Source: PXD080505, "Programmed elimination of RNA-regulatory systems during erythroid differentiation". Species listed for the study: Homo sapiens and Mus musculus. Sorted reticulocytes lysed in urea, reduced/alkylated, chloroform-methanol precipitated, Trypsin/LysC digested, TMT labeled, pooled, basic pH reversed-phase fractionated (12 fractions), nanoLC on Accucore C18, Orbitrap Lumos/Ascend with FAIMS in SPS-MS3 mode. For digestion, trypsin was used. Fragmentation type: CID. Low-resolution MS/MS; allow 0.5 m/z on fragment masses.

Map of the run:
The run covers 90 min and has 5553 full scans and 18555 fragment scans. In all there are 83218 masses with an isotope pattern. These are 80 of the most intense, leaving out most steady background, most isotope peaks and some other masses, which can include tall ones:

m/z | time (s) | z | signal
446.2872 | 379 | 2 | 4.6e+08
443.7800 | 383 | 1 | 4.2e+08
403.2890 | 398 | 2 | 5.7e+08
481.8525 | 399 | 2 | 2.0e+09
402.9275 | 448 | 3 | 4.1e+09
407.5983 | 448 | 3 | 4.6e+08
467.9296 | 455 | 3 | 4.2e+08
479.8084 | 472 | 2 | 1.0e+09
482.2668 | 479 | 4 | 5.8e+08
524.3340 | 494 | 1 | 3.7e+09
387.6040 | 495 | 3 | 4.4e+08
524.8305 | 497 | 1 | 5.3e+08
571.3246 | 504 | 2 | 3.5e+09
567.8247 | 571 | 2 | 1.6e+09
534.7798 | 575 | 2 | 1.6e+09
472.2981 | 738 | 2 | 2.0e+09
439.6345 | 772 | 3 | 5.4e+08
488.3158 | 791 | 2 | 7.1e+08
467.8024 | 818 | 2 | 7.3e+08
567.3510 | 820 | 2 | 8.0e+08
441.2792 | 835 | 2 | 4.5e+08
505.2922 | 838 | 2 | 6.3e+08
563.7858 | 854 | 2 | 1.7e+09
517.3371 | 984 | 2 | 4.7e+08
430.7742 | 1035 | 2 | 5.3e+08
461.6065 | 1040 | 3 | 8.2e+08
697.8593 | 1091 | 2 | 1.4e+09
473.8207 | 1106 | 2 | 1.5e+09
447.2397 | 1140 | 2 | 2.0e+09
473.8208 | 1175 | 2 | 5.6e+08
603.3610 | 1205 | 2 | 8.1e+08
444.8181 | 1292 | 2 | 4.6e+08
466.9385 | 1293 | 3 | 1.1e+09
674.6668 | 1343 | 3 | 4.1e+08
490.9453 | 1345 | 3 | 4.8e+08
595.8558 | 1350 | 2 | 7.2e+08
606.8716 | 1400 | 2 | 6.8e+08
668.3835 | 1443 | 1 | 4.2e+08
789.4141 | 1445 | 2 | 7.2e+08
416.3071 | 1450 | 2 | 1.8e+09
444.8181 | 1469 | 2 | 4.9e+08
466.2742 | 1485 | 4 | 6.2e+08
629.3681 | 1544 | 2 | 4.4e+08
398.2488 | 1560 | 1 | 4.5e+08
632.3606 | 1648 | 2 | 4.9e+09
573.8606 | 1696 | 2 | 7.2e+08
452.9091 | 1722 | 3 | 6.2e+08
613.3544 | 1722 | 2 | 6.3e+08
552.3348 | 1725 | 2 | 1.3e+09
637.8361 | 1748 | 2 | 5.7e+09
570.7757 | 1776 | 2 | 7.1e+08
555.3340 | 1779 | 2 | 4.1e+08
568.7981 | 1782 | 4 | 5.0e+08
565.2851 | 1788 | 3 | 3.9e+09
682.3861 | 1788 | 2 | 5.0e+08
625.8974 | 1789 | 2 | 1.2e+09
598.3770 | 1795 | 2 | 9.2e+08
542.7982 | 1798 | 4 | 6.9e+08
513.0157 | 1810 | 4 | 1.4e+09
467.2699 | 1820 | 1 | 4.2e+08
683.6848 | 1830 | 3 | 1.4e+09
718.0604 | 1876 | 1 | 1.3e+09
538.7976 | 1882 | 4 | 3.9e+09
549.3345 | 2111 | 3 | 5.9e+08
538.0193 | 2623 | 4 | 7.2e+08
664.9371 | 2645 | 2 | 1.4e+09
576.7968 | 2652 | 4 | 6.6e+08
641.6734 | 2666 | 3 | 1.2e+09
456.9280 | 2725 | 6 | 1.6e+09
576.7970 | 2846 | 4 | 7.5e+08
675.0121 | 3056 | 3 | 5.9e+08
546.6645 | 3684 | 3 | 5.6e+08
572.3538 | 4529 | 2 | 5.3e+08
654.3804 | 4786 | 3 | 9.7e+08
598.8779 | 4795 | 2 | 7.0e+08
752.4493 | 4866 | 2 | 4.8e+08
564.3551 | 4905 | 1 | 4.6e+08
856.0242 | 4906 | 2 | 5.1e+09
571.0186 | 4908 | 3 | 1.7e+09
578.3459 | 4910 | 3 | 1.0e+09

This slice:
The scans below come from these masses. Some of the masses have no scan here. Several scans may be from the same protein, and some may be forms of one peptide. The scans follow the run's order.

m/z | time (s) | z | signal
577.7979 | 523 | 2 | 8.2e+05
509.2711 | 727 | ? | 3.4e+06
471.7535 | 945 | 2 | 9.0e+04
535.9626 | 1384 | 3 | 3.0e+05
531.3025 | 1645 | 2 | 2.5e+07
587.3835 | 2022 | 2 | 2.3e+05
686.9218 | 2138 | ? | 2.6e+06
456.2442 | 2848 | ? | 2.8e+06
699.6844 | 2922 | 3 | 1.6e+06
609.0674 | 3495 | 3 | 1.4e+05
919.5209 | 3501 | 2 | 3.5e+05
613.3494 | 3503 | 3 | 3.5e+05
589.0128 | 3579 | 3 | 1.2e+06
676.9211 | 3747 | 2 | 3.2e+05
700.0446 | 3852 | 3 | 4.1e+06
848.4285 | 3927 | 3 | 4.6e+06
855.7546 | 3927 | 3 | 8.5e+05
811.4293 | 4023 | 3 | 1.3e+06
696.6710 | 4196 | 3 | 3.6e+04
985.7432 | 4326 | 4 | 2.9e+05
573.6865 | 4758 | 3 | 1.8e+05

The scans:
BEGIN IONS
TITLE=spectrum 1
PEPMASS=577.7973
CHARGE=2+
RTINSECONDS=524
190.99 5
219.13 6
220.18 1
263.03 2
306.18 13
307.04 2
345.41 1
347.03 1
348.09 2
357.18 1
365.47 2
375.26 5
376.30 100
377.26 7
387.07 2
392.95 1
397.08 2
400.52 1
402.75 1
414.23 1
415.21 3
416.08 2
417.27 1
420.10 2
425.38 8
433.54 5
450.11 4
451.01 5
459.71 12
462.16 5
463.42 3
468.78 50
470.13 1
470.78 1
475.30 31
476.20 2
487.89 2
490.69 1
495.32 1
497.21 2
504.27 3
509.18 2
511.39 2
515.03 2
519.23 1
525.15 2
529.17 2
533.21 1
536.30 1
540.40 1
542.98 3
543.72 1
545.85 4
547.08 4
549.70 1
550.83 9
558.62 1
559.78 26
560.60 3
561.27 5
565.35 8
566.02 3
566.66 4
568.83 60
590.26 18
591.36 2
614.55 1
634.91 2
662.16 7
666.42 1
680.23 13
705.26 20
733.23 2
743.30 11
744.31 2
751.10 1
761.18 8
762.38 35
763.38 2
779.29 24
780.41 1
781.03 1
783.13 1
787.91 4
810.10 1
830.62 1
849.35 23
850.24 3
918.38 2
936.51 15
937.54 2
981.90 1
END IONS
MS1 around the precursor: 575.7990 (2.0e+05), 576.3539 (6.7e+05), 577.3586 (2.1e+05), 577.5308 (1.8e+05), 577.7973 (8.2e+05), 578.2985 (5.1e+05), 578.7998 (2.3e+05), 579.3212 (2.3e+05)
Fragment matches: 376.30 [y1 +K(+229.16)]; 475.30 [y2 +V]; 590.26 [y3 +D]; 705.26 [y4 +D]; 762.38 [y5 +G]; 849.35 [y6 +S]; 425.38 [y6^2+]; 936.51 [y7 +S]; 468.78 [y7^2+]; 504.27 [y8^2+ +A]; 219.13 [b2 +FA]; 306.18 [b3 +S]; 450.11 [b5 +SG]; 565.35 [b6 +D]; 680.23 [b7 +D]; 779.29 [b8 +V]; 459.71 [y7-18^2+]; 375.26 [b4-18]; 547.08 [b6-18]; 662.16 [b7-18]; 761.18 [b8-18]; 190.99 [a2]; 568.83 [p-18^2+]; 377.26 [y1 13C]; 476.20 [y2 13C]; 591.36 [y3 13C]; 763.38 [y5 13C]; 780.41 [b8 13C]; 850.24 [y6 13C]; 937.54 [y7 13C]
Rank 1: FASSGDDVK(+229.16) (confidence 99%)
Source protein: Protein NEDD1 (Nedd1, P33215)

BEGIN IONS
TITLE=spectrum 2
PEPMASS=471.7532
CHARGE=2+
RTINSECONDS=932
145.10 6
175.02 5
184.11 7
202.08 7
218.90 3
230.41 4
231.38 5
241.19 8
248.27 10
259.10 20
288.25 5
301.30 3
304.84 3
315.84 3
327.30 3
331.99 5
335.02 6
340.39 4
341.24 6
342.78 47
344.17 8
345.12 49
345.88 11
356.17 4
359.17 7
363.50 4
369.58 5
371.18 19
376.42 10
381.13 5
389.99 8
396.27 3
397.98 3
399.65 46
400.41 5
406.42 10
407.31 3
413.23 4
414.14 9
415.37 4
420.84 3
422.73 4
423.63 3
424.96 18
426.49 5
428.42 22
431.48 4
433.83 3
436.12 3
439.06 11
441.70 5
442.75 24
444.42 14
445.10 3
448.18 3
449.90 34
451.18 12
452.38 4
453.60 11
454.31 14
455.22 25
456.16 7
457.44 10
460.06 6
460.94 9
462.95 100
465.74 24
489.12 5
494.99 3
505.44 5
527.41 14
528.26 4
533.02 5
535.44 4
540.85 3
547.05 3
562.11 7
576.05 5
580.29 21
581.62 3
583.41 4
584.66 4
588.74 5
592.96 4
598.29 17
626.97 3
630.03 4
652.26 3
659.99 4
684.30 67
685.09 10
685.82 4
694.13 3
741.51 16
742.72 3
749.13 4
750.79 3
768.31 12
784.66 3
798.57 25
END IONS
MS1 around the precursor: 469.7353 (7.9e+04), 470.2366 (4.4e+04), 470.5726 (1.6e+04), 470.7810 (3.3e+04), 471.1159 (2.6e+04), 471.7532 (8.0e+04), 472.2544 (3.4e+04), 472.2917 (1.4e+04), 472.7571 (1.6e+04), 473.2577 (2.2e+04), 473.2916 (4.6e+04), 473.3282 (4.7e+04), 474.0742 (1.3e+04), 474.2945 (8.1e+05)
Fragment matches: 175.02 [y1 +R]; 288.25 [y2 +L]; 345.12 [y3 +G]; 684.30 [y6 +PLE]; 342.78 [y6^2+]; 741.51 [y7 +G]; 371.18 [y7^2+]; 798.57 [y8 +G]; 399.65 [y8^2+]; 428.42 [y9^2+ +G]; 145.10 [b2 +SG]; 202.08 [b3 +G]; 259.10 [b4 +G]; 356.17 [b5 +P]; 598.29 [b7 +LE]; 768.31 [b9 +GL]; 184.11 [b3-18]; 241.19 [b4-18]; 451.18 [b6-18]; 580.29 [b7-18]; 462.95 [p-18^2+]; 452.38 [b6-18 13C]
Rank 1: SGGGPLEGLR (confidence 99%)
Source protein: Protein mono-ADP-ribosyltransferase PARP10 (Parp10, Q8CIE4)

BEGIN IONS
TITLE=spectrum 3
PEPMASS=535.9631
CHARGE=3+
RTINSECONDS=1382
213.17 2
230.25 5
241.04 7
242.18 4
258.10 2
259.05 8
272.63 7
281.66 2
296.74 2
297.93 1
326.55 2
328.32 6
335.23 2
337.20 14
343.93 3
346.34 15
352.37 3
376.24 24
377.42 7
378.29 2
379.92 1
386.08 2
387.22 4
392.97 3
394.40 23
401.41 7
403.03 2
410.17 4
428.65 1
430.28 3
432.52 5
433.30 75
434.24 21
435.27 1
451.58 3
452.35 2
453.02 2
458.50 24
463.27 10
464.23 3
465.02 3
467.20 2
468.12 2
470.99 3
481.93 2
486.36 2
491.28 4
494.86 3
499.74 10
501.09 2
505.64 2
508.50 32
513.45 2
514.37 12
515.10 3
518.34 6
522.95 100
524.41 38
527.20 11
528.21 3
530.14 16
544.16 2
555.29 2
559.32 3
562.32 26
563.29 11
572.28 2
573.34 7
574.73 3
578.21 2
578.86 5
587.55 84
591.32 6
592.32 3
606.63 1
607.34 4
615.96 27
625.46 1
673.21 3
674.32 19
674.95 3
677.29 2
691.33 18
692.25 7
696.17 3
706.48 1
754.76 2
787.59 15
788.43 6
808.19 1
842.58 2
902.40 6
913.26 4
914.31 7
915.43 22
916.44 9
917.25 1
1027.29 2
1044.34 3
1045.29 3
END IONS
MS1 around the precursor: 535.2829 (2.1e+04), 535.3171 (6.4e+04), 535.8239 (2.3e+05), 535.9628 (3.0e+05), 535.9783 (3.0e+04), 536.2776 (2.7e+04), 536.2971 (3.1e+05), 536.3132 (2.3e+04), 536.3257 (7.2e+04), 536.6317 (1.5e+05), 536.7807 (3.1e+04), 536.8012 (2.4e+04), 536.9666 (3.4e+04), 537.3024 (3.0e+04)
Fragment matches: 376.24 [y1 +K(+229.16)]; 433.30 [y2 +G]; 562.32 [y3 +E]; 691.33 [y4 +E]; 346.34 [y4^2+]; 410.17 [y5^2+ +Q]; 524.41 [y7^2+ +DL]; 574.73 [y8^2+ +T]; 559.32 [b3 +(+229.16)-EVT]; 674.32 [b4 +D]; 394.40 [b5^2+ +L]; 915.43 [b6 +Q]; 522.95 [b7^2+ +E]; 587.55 [b8^2+ +E]; 615.96 [b9^2+ +G]; 430.28 [a2]; 530.14 [p-18^3+]; 377.42 [y1 13C]; 434.24 [y2 13C]; 563.29 [y3 13C]; 692.25 [y4 13C]; 916.44 [b6 13C]
Rank 1: (+229.16)-EVTDLQEEGK(+229.16) (confidence 99%)
Source protein: Beta-parvin (Parvb, Q9ES46)

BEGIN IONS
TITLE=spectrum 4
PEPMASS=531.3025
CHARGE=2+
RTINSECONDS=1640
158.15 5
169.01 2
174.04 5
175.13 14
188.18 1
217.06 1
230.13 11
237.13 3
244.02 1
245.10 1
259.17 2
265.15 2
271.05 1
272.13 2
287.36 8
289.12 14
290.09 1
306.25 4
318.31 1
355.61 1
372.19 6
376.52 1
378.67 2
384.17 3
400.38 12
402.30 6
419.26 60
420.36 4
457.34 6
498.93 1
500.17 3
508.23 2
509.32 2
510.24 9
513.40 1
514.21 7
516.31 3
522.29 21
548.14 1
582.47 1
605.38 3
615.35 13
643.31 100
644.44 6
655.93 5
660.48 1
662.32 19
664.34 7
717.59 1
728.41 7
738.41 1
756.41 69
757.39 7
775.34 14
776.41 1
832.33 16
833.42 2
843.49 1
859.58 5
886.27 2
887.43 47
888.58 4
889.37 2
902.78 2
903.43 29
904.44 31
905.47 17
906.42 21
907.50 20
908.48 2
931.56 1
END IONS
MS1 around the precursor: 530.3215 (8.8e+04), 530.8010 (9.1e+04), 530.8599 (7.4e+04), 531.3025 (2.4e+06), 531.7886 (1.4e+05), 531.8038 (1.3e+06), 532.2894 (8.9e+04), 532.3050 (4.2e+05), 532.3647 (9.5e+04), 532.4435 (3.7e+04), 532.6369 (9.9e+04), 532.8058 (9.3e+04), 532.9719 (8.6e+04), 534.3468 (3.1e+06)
Fragment matches: 175.13 [y1 +R]; 306.25 [y2 +M]; 419.26 [y3 +L]; 605.38 [y5 +GE]; 662.32 [y6 +G]; 775.34 [y7 +L]; 287.36 [b1 +(+229.16)-G]; 400.38 [b2 +L]; 457.34 [b3 +G]; 514.21 [b4 +G]; 643.31 [b5 +E]; 756.41 [b6 +L]; 887.43 [b7 +M]; 158.15 [y1-17]; 289.12 [y2-17]; 402.30 [y3-17]; 372.19 [a2]; 615.35 [a5]; 728.41 [a6]; 859.58 [a7]; 522.29 [p-18^2+]; 420.36 [y3 13C]; 776.41 [y7 13C]; 888.58 [b7 13C]
Rank 1: (+229.16)-GLGGELMR (confidence 99%)
Source protein: Tubulin-specific chaperone D (Tbcd, Q8BYA0)

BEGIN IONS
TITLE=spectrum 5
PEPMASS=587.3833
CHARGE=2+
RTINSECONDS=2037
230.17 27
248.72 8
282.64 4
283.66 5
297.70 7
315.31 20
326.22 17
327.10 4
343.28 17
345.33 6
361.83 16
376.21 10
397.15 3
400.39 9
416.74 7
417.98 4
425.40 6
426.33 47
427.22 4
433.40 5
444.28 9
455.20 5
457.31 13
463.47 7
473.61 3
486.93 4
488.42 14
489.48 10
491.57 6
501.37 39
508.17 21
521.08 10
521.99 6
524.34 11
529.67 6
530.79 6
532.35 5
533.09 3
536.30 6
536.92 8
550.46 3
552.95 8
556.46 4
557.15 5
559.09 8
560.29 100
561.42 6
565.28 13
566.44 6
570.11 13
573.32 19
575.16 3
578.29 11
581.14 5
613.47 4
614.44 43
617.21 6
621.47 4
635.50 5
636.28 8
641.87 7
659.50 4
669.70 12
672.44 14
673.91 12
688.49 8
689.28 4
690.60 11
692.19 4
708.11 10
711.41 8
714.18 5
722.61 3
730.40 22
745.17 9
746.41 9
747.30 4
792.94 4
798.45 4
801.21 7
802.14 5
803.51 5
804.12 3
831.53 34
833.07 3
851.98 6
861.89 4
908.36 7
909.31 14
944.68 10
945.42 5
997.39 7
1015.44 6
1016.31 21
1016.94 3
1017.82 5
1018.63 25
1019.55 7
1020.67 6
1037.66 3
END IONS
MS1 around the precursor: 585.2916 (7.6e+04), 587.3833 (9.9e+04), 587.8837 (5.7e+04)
Fragment matches: 376.21 [y1 +K(+229.16)]; 463.47 [y2 +S]; 560.29 [y3 +P]; 730.40 [y5 +GL]; 831.53 [y6 +T]; 343.28 [b1 +(+229.16)-L]; 444.28 [b2 +T]; 501.37 [b3 +G]; 614.44 [b4 +L]; 711.41 [b5 +P]; 798.45 [b6 +S]; 426.33 [b2-18]; 315.31 [a1]; 578.29 [p-18^2+]; 427.22 [b2-18 13C]; 561.42 [y3 13C]
Rank 1: (+229.16)-LTGLPSK(+229.16) (confidence 98%)
Source protein: Tyrosine-protein phosphatase non-receptor type 2 (Ptpn2, Q06180)

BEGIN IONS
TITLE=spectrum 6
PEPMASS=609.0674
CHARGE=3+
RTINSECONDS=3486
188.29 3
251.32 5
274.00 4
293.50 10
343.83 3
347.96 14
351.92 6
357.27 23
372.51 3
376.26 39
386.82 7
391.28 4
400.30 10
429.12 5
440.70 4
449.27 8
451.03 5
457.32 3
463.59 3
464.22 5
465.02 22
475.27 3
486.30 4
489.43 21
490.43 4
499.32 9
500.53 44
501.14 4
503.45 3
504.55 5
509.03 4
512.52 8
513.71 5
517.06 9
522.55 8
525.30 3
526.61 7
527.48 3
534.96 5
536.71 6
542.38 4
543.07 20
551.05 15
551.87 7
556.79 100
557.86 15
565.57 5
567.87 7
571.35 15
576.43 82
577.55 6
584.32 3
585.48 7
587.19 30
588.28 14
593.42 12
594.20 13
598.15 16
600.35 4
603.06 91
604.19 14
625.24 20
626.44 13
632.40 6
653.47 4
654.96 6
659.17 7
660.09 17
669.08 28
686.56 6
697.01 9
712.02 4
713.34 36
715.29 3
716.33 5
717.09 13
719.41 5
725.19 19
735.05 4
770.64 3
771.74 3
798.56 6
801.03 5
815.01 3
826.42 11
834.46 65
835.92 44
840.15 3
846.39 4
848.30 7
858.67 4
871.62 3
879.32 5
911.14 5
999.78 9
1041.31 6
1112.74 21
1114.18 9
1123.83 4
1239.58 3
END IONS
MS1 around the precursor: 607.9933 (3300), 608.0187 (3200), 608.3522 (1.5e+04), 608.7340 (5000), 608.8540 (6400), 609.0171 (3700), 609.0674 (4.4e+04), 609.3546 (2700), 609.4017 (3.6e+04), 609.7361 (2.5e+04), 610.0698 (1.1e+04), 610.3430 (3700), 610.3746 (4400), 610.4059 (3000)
Fragment matches: 376.26 [y1 +K(+229.16)]; 489.43 [y2 +I]; 576.43 [y3 +S]; 713.34 [y4 +H]; 357.27 [y4^2+]; 826.42 [y5 +L]; 449.27 [y6^2+ +A]; 587.19 [b1 +(+229.16)-K(+229.16)]; 686.56 [b2 +V]; 400.30 [b3^2+ +L]; 465.02 [b4^2+ +E]; 999.78 [b5 +A]; 500.53 [b5^2+]; 1112.74 [b6 +L]; 556.79 [b6^2+]; 625.24 [b7^2+ +H]; 669.08 [b8^2+ +S]; 660.09 [b8-18^2+]; 603.06 [p-18^3+]; 490.43 [y2 13C]; 577.55 [y3 13C]; 588.28 [b1 13C]
Rank 1: (+229.16)-K(+229.16)VLEALHSIK(+229.16) (confidence 99%)
Source protein: Carbonic anhydrase 2 (Ca2, P00920)

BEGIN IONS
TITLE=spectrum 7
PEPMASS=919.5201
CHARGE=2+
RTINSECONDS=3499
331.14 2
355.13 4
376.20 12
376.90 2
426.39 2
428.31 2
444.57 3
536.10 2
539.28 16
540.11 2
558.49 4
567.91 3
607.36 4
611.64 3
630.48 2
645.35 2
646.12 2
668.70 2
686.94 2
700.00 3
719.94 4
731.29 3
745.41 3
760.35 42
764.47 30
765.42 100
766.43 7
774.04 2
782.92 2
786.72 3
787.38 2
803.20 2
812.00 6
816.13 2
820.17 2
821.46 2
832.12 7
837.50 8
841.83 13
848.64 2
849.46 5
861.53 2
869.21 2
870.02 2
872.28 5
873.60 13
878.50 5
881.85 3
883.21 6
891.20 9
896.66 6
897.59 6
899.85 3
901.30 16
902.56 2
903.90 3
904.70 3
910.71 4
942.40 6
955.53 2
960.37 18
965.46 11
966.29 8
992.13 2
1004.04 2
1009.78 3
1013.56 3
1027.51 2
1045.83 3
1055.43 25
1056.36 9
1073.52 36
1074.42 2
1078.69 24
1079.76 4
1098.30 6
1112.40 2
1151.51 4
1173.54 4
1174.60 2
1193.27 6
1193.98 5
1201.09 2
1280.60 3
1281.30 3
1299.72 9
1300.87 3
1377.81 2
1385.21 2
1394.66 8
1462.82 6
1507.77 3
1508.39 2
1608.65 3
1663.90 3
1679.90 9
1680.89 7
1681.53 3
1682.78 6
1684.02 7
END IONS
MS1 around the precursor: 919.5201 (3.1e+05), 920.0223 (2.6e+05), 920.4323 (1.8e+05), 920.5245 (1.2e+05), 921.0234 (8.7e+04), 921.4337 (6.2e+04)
Fragment matches: 376.20 [y1 +K(+229.16)]; 539.28 [y2 +Y]; 765.42 [y4 +PE]; 878.50 [y5 +I]; 965.46 [y6 +S]; 1078.69 [y7 +I]; 1280.60 [y9 +SD]; 1394.66 [y10 +N]; 1507.77 [y11 +I]; 331.14 [b1 +(+229.16)-T]; 645.35 [b4 +INS]; 760.35 [b5 +D]; 873.60 [b6 +I]; 960.37 [b7 +S]; 1073.52 [b8 +I]; 1299.72 [b10 +PE]; 1462.82 [b11 +Y]; 861.53 [y5-17]; 942.40 [b7-18]; 1055.43 [b8-18]; 540.11 [y2 13C]; 766.43 [y4 13C]; 966.29 [y6 13C]; 1056.36 [b8-18 13C]; 1074.42 [b8 13C]; 1079.76 [y7 13C]; 1300.87 [b10 13C]
Rank 1: (+229.16)-TINSDISIPEYK(+229.16) (confidence 99%)
Source protein: Mammaglobin-B (SCGB2A1, O75556, Homo sapiens)

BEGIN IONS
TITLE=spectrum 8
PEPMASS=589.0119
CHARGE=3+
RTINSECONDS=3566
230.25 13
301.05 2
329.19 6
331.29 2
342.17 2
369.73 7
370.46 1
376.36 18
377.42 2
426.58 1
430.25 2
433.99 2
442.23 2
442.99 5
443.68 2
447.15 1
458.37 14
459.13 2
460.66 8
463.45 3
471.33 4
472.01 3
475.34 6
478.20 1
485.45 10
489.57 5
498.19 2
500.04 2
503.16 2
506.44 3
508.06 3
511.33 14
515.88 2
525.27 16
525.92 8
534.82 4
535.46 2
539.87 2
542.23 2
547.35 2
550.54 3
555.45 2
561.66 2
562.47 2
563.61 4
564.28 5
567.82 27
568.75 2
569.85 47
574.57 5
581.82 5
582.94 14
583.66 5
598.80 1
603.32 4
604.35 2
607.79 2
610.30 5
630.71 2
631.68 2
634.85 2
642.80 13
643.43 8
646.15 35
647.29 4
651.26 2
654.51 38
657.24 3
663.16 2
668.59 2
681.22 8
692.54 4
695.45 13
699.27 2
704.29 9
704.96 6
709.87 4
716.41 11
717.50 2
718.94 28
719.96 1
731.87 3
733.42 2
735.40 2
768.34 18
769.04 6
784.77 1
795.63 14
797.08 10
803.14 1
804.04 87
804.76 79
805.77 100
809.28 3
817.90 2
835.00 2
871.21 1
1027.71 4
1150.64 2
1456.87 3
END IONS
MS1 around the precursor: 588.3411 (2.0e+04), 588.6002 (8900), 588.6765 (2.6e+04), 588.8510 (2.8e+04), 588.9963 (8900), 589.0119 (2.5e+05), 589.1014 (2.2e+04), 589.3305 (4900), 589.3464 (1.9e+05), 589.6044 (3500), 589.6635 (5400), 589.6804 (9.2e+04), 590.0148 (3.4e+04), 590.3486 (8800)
Fragment matches: 376.36 [y1 +K(+229.16)]; 475.34 [y2 +V]; 603.32 [y3 +Q]; 716.41 [y4 +L]; 654.51 [y9^2+]; 718.94 [y10^2+ +E]; 458.37 [b2 +(+229.16)-VE]; 525.27 [b7^2+]; 646.15 [b9^2+ +LQ]; 695.45 [b10^2+ +V]; 511.33 [b3-18]; 377.42 [y1 13C]; 604.35 [y3 13C]; 717.50 [y4 13C]
Rank 1: (+229.16)-VEAQLQELQVK(+229.16), carrying a sodium ion in place of a proton (+21.982 Da) at an undetermined site (confidence 90%)
Source protein: Myosin-9 (Myh9, Q8VDD5)

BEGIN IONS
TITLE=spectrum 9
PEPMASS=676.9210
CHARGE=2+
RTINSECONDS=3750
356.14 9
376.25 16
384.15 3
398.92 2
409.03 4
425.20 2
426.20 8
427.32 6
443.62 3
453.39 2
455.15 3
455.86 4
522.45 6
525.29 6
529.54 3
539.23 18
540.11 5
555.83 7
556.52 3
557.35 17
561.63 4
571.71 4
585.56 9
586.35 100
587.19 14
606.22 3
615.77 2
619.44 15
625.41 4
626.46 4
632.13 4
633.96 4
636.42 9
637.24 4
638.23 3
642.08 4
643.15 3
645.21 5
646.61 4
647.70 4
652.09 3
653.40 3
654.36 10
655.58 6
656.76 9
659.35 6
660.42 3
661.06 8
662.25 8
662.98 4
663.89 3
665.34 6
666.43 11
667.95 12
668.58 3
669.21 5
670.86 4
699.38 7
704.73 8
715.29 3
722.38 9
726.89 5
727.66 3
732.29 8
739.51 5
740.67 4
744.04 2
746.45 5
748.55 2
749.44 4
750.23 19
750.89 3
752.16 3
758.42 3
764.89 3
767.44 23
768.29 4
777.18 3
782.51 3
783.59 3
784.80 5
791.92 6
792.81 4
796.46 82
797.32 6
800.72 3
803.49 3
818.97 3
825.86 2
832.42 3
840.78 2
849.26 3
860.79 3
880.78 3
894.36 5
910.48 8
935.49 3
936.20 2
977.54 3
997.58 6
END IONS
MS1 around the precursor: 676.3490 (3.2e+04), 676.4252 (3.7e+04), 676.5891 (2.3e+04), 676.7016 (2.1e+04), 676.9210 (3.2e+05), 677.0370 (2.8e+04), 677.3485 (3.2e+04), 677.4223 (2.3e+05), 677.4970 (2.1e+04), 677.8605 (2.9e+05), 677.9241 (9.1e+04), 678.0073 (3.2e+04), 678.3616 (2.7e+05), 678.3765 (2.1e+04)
Fragment matches: 376.25 [y1 +K(+229.16)]; 586.35 [y3 +PI]; 699.38 [y4 +I]; 796.46 [y5 +P]; 997.58 [y7 +SN]; 356.14 [b3 +LEI]; 557.35 [b5 +SN]; 654.36 [b6 +P]; 767.44 [b7 +I]; 977.54 [b9 +PI]; 425.20 [b4-18]; 539.23 [b5-18]; 636.42 [b6-18]; 750.23 [b7-17]; 667.95 [p-18^2+]; 540.11 [b5-18 13C]; 587.19 [y3 13C]; 768.29 [b7 13C]; 797.32 [y5 13C]
Rank 1: LEISNPIPIK(+229.16) (confidence 99%)
Source protein: Unconventional myosin-XVIIIa (Myo18a, Q9JMH9)

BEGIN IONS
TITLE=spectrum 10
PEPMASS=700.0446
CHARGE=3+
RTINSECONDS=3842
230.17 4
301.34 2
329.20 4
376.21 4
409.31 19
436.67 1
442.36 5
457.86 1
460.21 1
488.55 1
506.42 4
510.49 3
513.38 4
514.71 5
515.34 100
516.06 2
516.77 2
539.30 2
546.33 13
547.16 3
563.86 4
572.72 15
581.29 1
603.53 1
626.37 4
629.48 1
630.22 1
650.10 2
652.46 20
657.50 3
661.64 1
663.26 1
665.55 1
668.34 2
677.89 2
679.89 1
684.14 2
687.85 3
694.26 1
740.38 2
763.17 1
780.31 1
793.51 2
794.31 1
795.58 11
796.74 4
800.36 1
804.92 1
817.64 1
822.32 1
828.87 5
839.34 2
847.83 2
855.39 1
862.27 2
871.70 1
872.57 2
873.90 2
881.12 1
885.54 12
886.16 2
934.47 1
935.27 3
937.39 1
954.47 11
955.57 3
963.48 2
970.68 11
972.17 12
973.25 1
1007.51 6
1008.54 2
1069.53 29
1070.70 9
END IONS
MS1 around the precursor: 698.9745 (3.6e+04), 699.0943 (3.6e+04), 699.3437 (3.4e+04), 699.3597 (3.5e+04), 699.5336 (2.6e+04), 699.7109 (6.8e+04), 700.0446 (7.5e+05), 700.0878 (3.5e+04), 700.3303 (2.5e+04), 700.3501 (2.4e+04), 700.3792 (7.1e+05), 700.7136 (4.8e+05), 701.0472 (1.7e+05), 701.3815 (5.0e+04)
Fragment matches: 376.21 [y1 +K(+229.16)]; 539.30 [y2 +Y]; 795.58 [y5 +AAN]; 515.34 [y7^2+ +PD(+21.98)]; 572.72 [y8^2+ +D]; 793.51 [y12^2+]; 828.87 [y13^2+ +A]; 885.54 [y14^2+ +I]; 329.20 [b1 +(+229.16)-V]; 442.36 [b2 +I]; 513.38 [b3 +A]; 626.37 [b4 +I]; 954.47 [b7 +NVD]; 1069.53 [b8 +D]; 652.46 [b10^2+ +PD(+21.98)]; 687.85 [b11^2+ +A]; 563.86 [y8-18^2+]; 796.74 [y5 13C]; 955.57 [b7 13C]; 1070.70 [b8 13C]
Rank 1: (+229.16)-VIAINVDDPDAANYK(+229.16) + a sodium ion in place of a proton (+21.982 Da) (site open) (confidence 90%)
Source protein: Inorganic pyrophosphatase (Ppa1, Q9D819)

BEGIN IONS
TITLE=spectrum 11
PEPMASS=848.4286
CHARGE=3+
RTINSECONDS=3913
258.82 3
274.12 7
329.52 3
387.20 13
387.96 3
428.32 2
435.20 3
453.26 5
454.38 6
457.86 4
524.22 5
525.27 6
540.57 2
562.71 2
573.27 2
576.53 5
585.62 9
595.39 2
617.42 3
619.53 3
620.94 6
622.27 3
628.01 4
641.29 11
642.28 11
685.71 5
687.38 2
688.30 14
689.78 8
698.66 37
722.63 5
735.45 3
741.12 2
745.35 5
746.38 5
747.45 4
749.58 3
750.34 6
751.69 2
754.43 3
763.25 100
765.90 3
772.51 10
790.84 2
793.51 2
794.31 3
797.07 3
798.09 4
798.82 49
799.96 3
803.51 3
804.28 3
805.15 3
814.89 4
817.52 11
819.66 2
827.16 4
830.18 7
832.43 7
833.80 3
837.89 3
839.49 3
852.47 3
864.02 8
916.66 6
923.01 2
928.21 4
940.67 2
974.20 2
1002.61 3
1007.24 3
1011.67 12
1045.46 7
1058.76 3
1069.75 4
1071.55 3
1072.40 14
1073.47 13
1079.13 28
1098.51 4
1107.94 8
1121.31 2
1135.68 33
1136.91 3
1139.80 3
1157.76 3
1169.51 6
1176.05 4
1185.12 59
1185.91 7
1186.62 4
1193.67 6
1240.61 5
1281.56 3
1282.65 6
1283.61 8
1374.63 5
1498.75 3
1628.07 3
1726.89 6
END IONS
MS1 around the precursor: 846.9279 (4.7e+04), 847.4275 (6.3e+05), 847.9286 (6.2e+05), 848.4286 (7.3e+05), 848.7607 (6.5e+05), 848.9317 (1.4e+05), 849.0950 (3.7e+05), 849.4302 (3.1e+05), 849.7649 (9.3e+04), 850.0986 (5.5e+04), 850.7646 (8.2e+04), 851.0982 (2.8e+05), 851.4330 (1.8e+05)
Fragment matches: 274.12 [y2 +VR]; 387.20 [y3 +L]; 573.27 [y5 +DA]; 688.30 [y6 +D]; 817.52 [y7 +E]; 1045.46 [y9 +EV]; 1374.63 [y12 +AEE]; 837.89 [y16^2+]; 1107.94 [y21^2+]; 772.51 [b5]; 1011.67 [b8 +PAA]; 1098.51 [b9 +S]; 1169.51 [b10 +A]; 585.62 [b10^2+]; 1240.61 [b11 +A]; 1498.75 [b13 +EE]; 1726.89 [b15 +EV]; 864.02 [b15^2+]; 1079.13 [b19^2+]; 1135.68 [b20^2+ +L]; 1185.12 [b21^2+ +V]; 754.43 [b5-18]
Rank 1: (+229.16)-VLSNEPAASAAEEEVEDDALVR (confidence 99%)
Source protein: Tubulin-specific chaperone D (Tbcd, Q8BYA0)

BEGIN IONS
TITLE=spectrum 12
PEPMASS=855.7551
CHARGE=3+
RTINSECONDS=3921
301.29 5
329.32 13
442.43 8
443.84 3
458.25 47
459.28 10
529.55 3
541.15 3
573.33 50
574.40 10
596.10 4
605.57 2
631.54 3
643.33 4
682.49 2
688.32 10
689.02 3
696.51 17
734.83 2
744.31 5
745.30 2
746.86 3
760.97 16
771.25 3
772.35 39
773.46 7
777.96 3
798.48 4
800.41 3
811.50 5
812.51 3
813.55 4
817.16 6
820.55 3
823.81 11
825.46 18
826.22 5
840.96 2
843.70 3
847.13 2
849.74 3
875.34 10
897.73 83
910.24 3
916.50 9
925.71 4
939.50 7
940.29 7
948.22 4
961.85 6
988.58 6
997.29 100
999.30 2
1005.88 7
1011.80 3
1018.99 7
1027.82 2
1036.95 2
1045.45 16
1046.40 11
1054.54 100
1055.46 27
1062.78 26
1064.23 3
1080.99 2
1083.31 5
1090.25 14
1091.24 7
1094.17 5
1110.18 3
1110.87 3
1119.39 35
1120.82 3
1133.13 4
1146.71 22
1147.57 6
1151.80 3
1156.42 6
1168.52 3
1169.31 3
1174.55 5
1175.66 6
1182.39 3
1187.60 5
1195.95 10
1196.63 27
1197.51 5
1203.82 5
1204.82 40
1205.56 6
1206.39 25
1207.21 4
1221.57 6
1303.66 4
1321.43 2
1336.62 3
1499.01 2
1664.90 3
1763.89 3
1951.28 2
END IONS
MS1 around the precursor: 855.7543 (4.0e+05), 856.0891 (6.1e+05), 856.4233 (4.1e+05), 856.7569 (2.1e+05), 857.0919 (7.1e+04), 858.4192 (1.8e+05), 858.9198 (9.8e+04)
Against scan 11, the neutral mass is about 21.98 Da heavier. The peaks in common include that scan's b5, y5, y6 and y9. Moved by the same mass, divided by the ion's charge: scan 11's b15^2+ to 875.34, b19^2+ to 1090.25, b20^2+ to 1146.71, b21^2+ to 1195.95, y21^2+ to 1119.39.
Fragment matches: 458.25 [y4]; 573.33 [y5 +D]; 688.32 [y6 +D]; 916.50 [y8 +VE]; 1045.45 [y9 +E]; 1174.55 [y10 +E]; 777.96 [y14^2+]; 813.55 [y15^2+ +A]; 897.73 [y17^2+ +PA]; 961.85 [y18^2+ +E]; 1018.99 [y19^2+ +N]; 1062.78 [y20^2+ +S]; 1119.39 [y21^2+ +L]; 329.32 [b1 +(+229.16)-V]; 442.43 [b2 +L]; 643.33 [b4 +SN]; 772.35 [b5 +E]; 696.51 [b12^2+]; 760.97 [b13^2+ +E]; 825.46 [b14^2+ +E]; 875.34 [b15^2+ +V]; 939.50 [b16^2+ +E]; 997.29 [b17^2+ +D]; 1054.54 [b18^2+ +D]; 1090.25 [b19^2+ +A]; 1146.71 [b20^2+ +L]; 1195.95 [b21^2+ +V]; 800.41 [y7-17]; 1080.99 [b19-18^2+]; 301.29 [a1]; 459.28 [y4 13C]; 574.40 [y5 13C]; 773.46 [b5 13C]; 1046.40 [y9 13C]
Rank 1: (+229.16)-VLSNEPAASAAEEEVEDDALVR with a sodium ion in place of a proton (+21.982 Da) (unlocalised) (confidence 90%)
Source protein: Tubulin-specific chaperone D (Tbcd, Q8BYA0)

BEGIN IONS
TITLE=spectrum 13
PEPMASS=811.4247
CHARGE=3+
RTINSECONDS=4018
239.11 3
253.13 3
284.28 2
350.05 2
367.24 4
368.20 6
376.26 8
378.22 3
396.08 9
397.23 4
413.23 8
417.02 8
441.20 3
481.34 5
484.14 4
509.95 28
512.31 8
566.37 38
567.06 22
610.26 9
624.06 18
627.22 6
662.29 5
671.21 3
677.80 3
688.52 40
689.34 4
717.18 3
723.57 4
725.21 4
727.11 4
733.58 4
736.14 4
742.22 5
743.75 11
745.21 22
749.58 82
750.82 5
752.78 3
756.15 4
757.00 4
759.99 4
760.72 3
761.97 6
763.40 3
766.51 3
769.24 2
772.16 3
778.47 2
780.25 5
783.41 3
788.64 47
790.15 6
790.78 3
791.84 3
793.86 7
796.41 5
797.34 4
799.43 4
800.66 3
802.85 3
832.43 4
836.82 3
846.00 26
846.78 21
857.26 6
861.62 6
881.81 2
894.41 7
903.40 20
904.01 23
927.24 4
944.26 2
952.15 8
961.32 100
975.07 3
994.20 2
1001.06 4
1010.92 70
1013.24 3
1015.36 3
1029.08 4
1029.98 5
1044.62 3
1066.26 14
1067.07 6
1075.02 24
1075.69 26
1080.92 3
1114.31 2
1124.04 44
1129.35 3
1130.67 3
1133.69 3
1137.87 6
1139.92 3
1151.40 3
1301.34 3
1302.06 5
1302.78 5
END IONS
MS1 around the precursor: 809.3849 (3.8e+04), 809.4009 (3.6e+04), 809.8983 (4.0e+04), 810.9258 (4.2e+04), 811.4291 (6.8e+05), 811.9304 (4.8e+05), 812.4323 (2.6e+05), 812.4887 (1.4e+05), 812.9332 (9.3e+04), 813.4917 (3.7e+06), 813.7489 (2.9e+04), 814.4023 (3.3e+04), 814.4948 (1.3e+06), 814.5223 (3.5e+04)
Fragment matches: 376.26 [y1 +K(+229.16)]; 733.58 [y2 +K(+229.16)]; 417.02 [y3^2+ +V]; 509.95 [y5^2+ +GE]; 566.37 [y6^2+ +L]; 624.06 [y7^2+ +D]; 688.52 [y8^2+ +E]; 745.21 [y9^2+ +I]; 788.64 [y10^2+ +S]; 846.00 [y11^2+ +D]; 903.40 [y12^2+ +D]; 961.32 [y13^2+ +D]; 1010.92 [y14^2+ +V]; 1075.02 [y15^2+ +E]; 1124.04 [y16^2+ +P]; 749.58 [y16^3+]; 413.23 [b3 +WPE]; 512.31 [b4 +V]; 627.22 [b5 +D]; 742.22 [b6 +D]; 857.26 [b7 +D]; 944.26 [b8 +S]; 1066.26 [y15-18^2+]; 610.26 [b5-17]; 743.75 [y16-18^3+ or y16-17^3+]
Rank 1: WPEVDDDSIEDLGEVK(+229.16)K(+229.16) (confidence 99%)
Source protein: Density-regulated protein (Denr, Q9CQJ6)

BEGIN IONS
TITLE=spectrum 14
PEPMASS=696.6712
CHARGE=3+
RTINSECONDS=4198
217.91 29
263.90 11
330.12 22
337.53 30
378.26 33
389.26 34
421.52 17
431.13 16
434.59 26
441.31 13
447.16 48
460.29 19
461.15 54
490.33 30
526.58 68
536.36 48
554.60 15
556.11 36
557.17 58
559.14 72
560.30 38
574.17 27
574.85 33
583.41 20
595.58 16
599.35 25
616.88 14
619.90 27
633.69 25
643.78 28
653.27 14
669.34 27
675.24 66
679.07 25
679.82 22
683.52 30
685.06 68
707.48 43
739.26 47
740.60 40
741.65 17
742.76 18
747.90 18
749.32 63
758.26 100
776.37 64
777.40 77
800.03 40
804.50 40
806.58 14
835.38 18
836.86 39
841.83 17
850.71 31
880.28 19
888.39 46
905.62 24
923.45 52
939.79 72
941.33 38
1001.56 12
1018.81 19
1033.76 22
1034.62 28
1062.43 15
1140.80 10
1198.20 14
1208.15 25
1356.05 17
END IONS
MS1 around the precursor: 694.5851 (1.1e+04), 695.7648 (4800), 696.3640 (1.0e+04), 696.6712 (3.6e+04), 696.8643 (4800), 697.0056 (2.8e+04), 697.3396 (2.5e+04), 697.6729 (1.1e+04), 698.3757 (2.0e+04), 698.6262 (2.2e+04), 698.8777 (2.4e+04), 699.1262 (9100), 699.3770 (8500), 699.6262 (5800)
Fragment matches: 389.26 [y3 +TLR]; 460.29 [y4 +A]; 776.37 [y7 +GC(+57.02)V]; 583.41 [y10^2+ +FQN]; 633.69 [y11^2+ +T]; 707.48 [y12^2+ +F]; 758.26 [y13^2+ +T]; 880.28 [y15^2+ +MI]; 330.12 [b3 +NSQ]; 461.15 [b4 +M]; 574.17 [b5 +I]; 675.24 [b6 +T]; 923.45 [b8 +FT]; 850.71 [b15^2+]; 557.17 [b5-17]
Rank 1: NSQMITFTFQNGC(+57.02)VATLR (confidence 99%)
Source protein: Glucose 1,6-bisphosphate synthase (Pgm2l1, Q8CAA7)

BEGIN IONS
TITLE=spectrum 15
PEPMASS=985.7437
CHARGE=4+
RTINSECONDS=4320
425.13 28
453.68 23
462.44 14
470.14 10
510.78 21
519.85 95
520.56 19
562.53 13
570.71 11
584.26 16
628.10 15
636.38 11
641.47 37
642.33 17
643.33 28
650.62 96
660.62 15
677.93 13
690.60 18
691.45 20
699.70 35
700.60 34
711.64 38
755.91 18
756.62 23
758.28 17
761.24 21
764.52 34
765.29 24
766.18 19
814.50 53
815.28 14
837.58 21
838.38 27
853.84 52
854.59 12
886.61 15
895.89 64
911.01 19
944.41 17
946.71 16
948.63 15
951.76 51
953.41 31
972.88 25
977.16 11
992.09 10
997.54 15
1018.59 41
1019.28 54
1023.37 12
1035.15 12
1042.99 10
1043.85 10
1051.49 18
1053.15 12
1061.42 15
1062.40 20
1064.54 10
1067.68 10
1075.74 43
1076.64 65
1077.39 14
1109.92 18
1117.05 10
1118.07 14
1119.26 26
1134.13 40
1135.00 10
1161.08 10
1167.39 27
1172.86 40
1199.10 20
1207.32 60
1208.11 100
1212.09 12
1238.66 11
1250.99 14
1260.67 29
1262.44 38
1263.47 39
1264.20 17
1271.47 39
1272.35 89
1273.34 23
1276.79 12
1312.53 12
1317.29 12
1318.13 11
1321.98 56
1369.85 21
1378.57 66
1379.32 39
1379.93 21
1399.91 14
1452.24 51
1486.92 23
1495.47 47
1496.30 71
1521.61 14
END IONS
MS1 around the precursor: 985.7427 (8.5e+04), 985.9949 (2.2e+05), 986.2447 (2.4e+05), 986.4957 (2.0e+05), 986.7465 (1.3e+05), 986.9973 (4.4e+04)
Fragment matches: 837.58 [y7]; 711.64 [y11^2+]; 761.24 [y12^2+ +V]; 853.84 [y14^2+ +NA]; 1018.59 [y17^2+ +SQD]; 1207.32 [y20^2+ +FDD]; 1378.57 [y23^2+ +NVE]; 814.50 [b6]; 764.52 [b12^2+]; 838.38 [b13^2+ +F]; 895.89 [b14^2+ +D]; 953.41 [b15^2+ +D]; 1172.86 [b29^3+]; 650.62 [b10^2+ or y16^3+]; 951.76 [y9 or b7]; 997.54 [y25^3+ or b23^3+]; 1495.47 [y25^2+ or b23^2+]
Rank 1: (+229.16)-SIVNNGHSFNVEFDDSQDNAVLK(+229.16)GGPLSDSYR (confidence 99%)
Source protein: Carbonic anhydrase 2 (Ca2, P00920)

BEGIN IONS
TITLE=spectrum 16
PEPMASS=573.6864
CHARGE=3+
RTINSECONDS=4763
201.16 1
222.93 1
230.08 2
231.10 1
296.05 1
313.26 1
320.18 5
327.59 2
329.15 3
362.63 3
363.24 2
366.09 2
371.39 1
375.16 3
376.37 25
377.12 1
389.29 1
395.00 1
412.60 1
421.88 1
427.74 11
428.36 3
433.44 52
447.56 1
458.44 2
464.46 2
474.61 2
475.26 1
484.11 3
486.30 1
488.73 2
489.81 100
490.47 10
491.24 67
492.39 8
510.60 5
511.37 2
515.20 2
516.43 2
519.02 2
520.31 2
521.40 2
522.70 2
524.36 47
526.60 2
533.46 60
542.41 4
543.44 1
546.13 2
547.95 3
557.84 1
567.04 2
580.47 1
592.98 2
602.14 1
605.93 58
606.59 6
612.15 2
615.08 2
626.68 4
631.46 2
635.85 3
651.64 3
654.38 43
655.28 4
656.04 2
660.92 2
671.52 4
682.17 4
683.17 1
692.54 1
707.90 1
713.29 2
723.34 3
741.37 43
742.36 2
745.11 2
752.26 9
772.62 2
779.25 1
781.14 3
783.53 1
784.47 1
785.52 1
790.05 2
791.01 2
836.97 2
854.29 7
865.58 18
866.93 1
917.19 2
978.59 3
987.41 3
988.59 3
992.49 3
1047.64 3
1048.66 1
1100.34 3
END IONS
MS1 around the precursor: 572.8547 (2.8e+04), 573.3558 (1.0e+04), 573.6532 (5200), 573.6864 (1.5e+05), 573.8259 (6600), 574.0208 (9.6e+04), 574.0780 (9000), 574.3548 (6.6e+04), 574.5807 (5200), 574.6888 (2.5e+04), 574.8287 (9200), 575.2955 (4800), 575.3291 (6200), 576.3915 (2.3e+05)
Fragment matches: 376.37 [y1 +K(+229.16)]; 491.24 [y2 +D]; 654.38 [y3 +Y]; 741.37 [y4 +S]; 427.74 [y5^2+ +I]; 542.41 [b3 +(+229.16)-ALQ]; 752.26 [b5 +PL]; 865.58 [b6 +L]; 433.44 [b6^2+]; 978.59 [b7 +I]; 489.81 [b7^2+]; 533.46 [b8^2+ +S]; 615.08 [b9^2+ +Y]; 723.34 [y4-18]; 1047.64 [b8-18]; 605.93 [b9-18^2+]; 524.36 [b8-18^2+ or b3-18]; 492.39 [y2 13C]; 543.44 [b3 13C]; 655.28 [y3 13C]; 742.36 [y4 13C]; 1048.66 [b8-18 13C]
Rank 1: (+229.16)-ALQPLLISYDK(+229.16) (confidence 99%)
Source protein: Carbonic anhydrase 2 (Ca2, P00920)

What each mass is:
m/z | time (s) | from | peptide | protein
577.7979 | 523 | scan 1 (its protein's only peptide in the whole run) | FASSGDDVK(+229.16) | Nedd1 (rests on one peptide)
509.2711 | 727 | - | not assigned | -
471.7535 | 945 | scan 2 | SGGGPLEGLR | Parp10
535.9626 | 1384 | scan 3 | (+229.16)-EVTDLQEEGK(+229.16) | Parvb
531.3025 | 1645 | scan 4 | (+229.16)-GLGGELMR | Tbcd
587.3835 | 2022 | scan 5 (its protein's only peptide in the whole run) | (+229.16)-LTGLPSK(+229.16) | Ptpn2 (rests on one peptide)
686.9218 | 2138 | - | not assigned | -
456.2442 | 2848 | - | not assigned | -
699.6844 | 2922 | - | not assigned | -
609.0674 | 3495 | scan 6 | (+229.16)-K(+229.16)VLEALHSIK(+229.16) | Ca2
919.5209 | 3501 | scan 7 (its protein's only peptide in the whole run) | (+229.16)-TINSDISIPEYK(+229.16) | SCGB2A1 (rests on one peptide)
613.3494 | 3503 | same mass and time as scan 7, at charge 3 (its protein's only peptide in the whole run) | (+229.16)-TINSDISIPEYK(+229.16) | SCGB2A1 (rests on one peptide)
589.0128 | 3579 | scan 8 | (+229.16)-VEAQLQELQVK(+229.16) + a sodium ion in place of a proton (+21.982 Da) (site open) | Myh9
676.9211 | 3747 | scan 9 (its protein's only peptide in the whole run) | LEISNPIPIK(+229.16) | Myo18a (rests on one peptide)
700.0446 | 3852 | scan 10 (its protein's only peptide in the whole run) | (+229.16)-VIAINVDDPDAANYK(+229.16) with a sodium ion in place of a proton (+21.982 Da) (unlocalised) | Ppa1 (rests on one peptide)
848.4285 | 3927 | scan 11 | (+229.16)-VLSNEPAASAAEEEVEDDALVR | Tbcd
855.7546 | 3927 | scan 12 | (+229.16)-VLSNEPAASAAEEEVEDDALVR + a sodium ion in place of a proton (+21.982 Da) (site open) | Tbcd
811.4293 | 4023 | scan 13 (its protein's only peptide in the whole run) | WPEVDDDSIEDLGEVK(+229.16)K(+229.16) | Denr (rests on one peptide)
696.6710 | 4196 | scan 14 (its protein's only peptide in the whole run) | NSQMITFTFQNGC(+57.02)VATLR | Pgm2l1 (rests on one peptide)
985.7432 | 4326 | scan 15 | (+229.16)-SIVNNGHSFNVEFDDSQDNAVLK(+229.16)GGPLSDSYR | Ca2
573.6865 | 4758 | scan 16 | (+229.16)-ALQPLLISYDK(+229.16) | Ca2

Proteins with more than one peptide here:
- Scans 4, 11 and 12: 2 peptides of Tubulin-specific chaperone D (Tbcd, Q8BYA0). These scans cover residues 2-23 and 672-679 of its 1196 residues.
- Scans 6, 15 and 16: 3 peptides of Carbonic anhydrase 2 (Ca2, P00920). These scans cover residues 43-53, 58-89 and 158-167 of its 260 residues.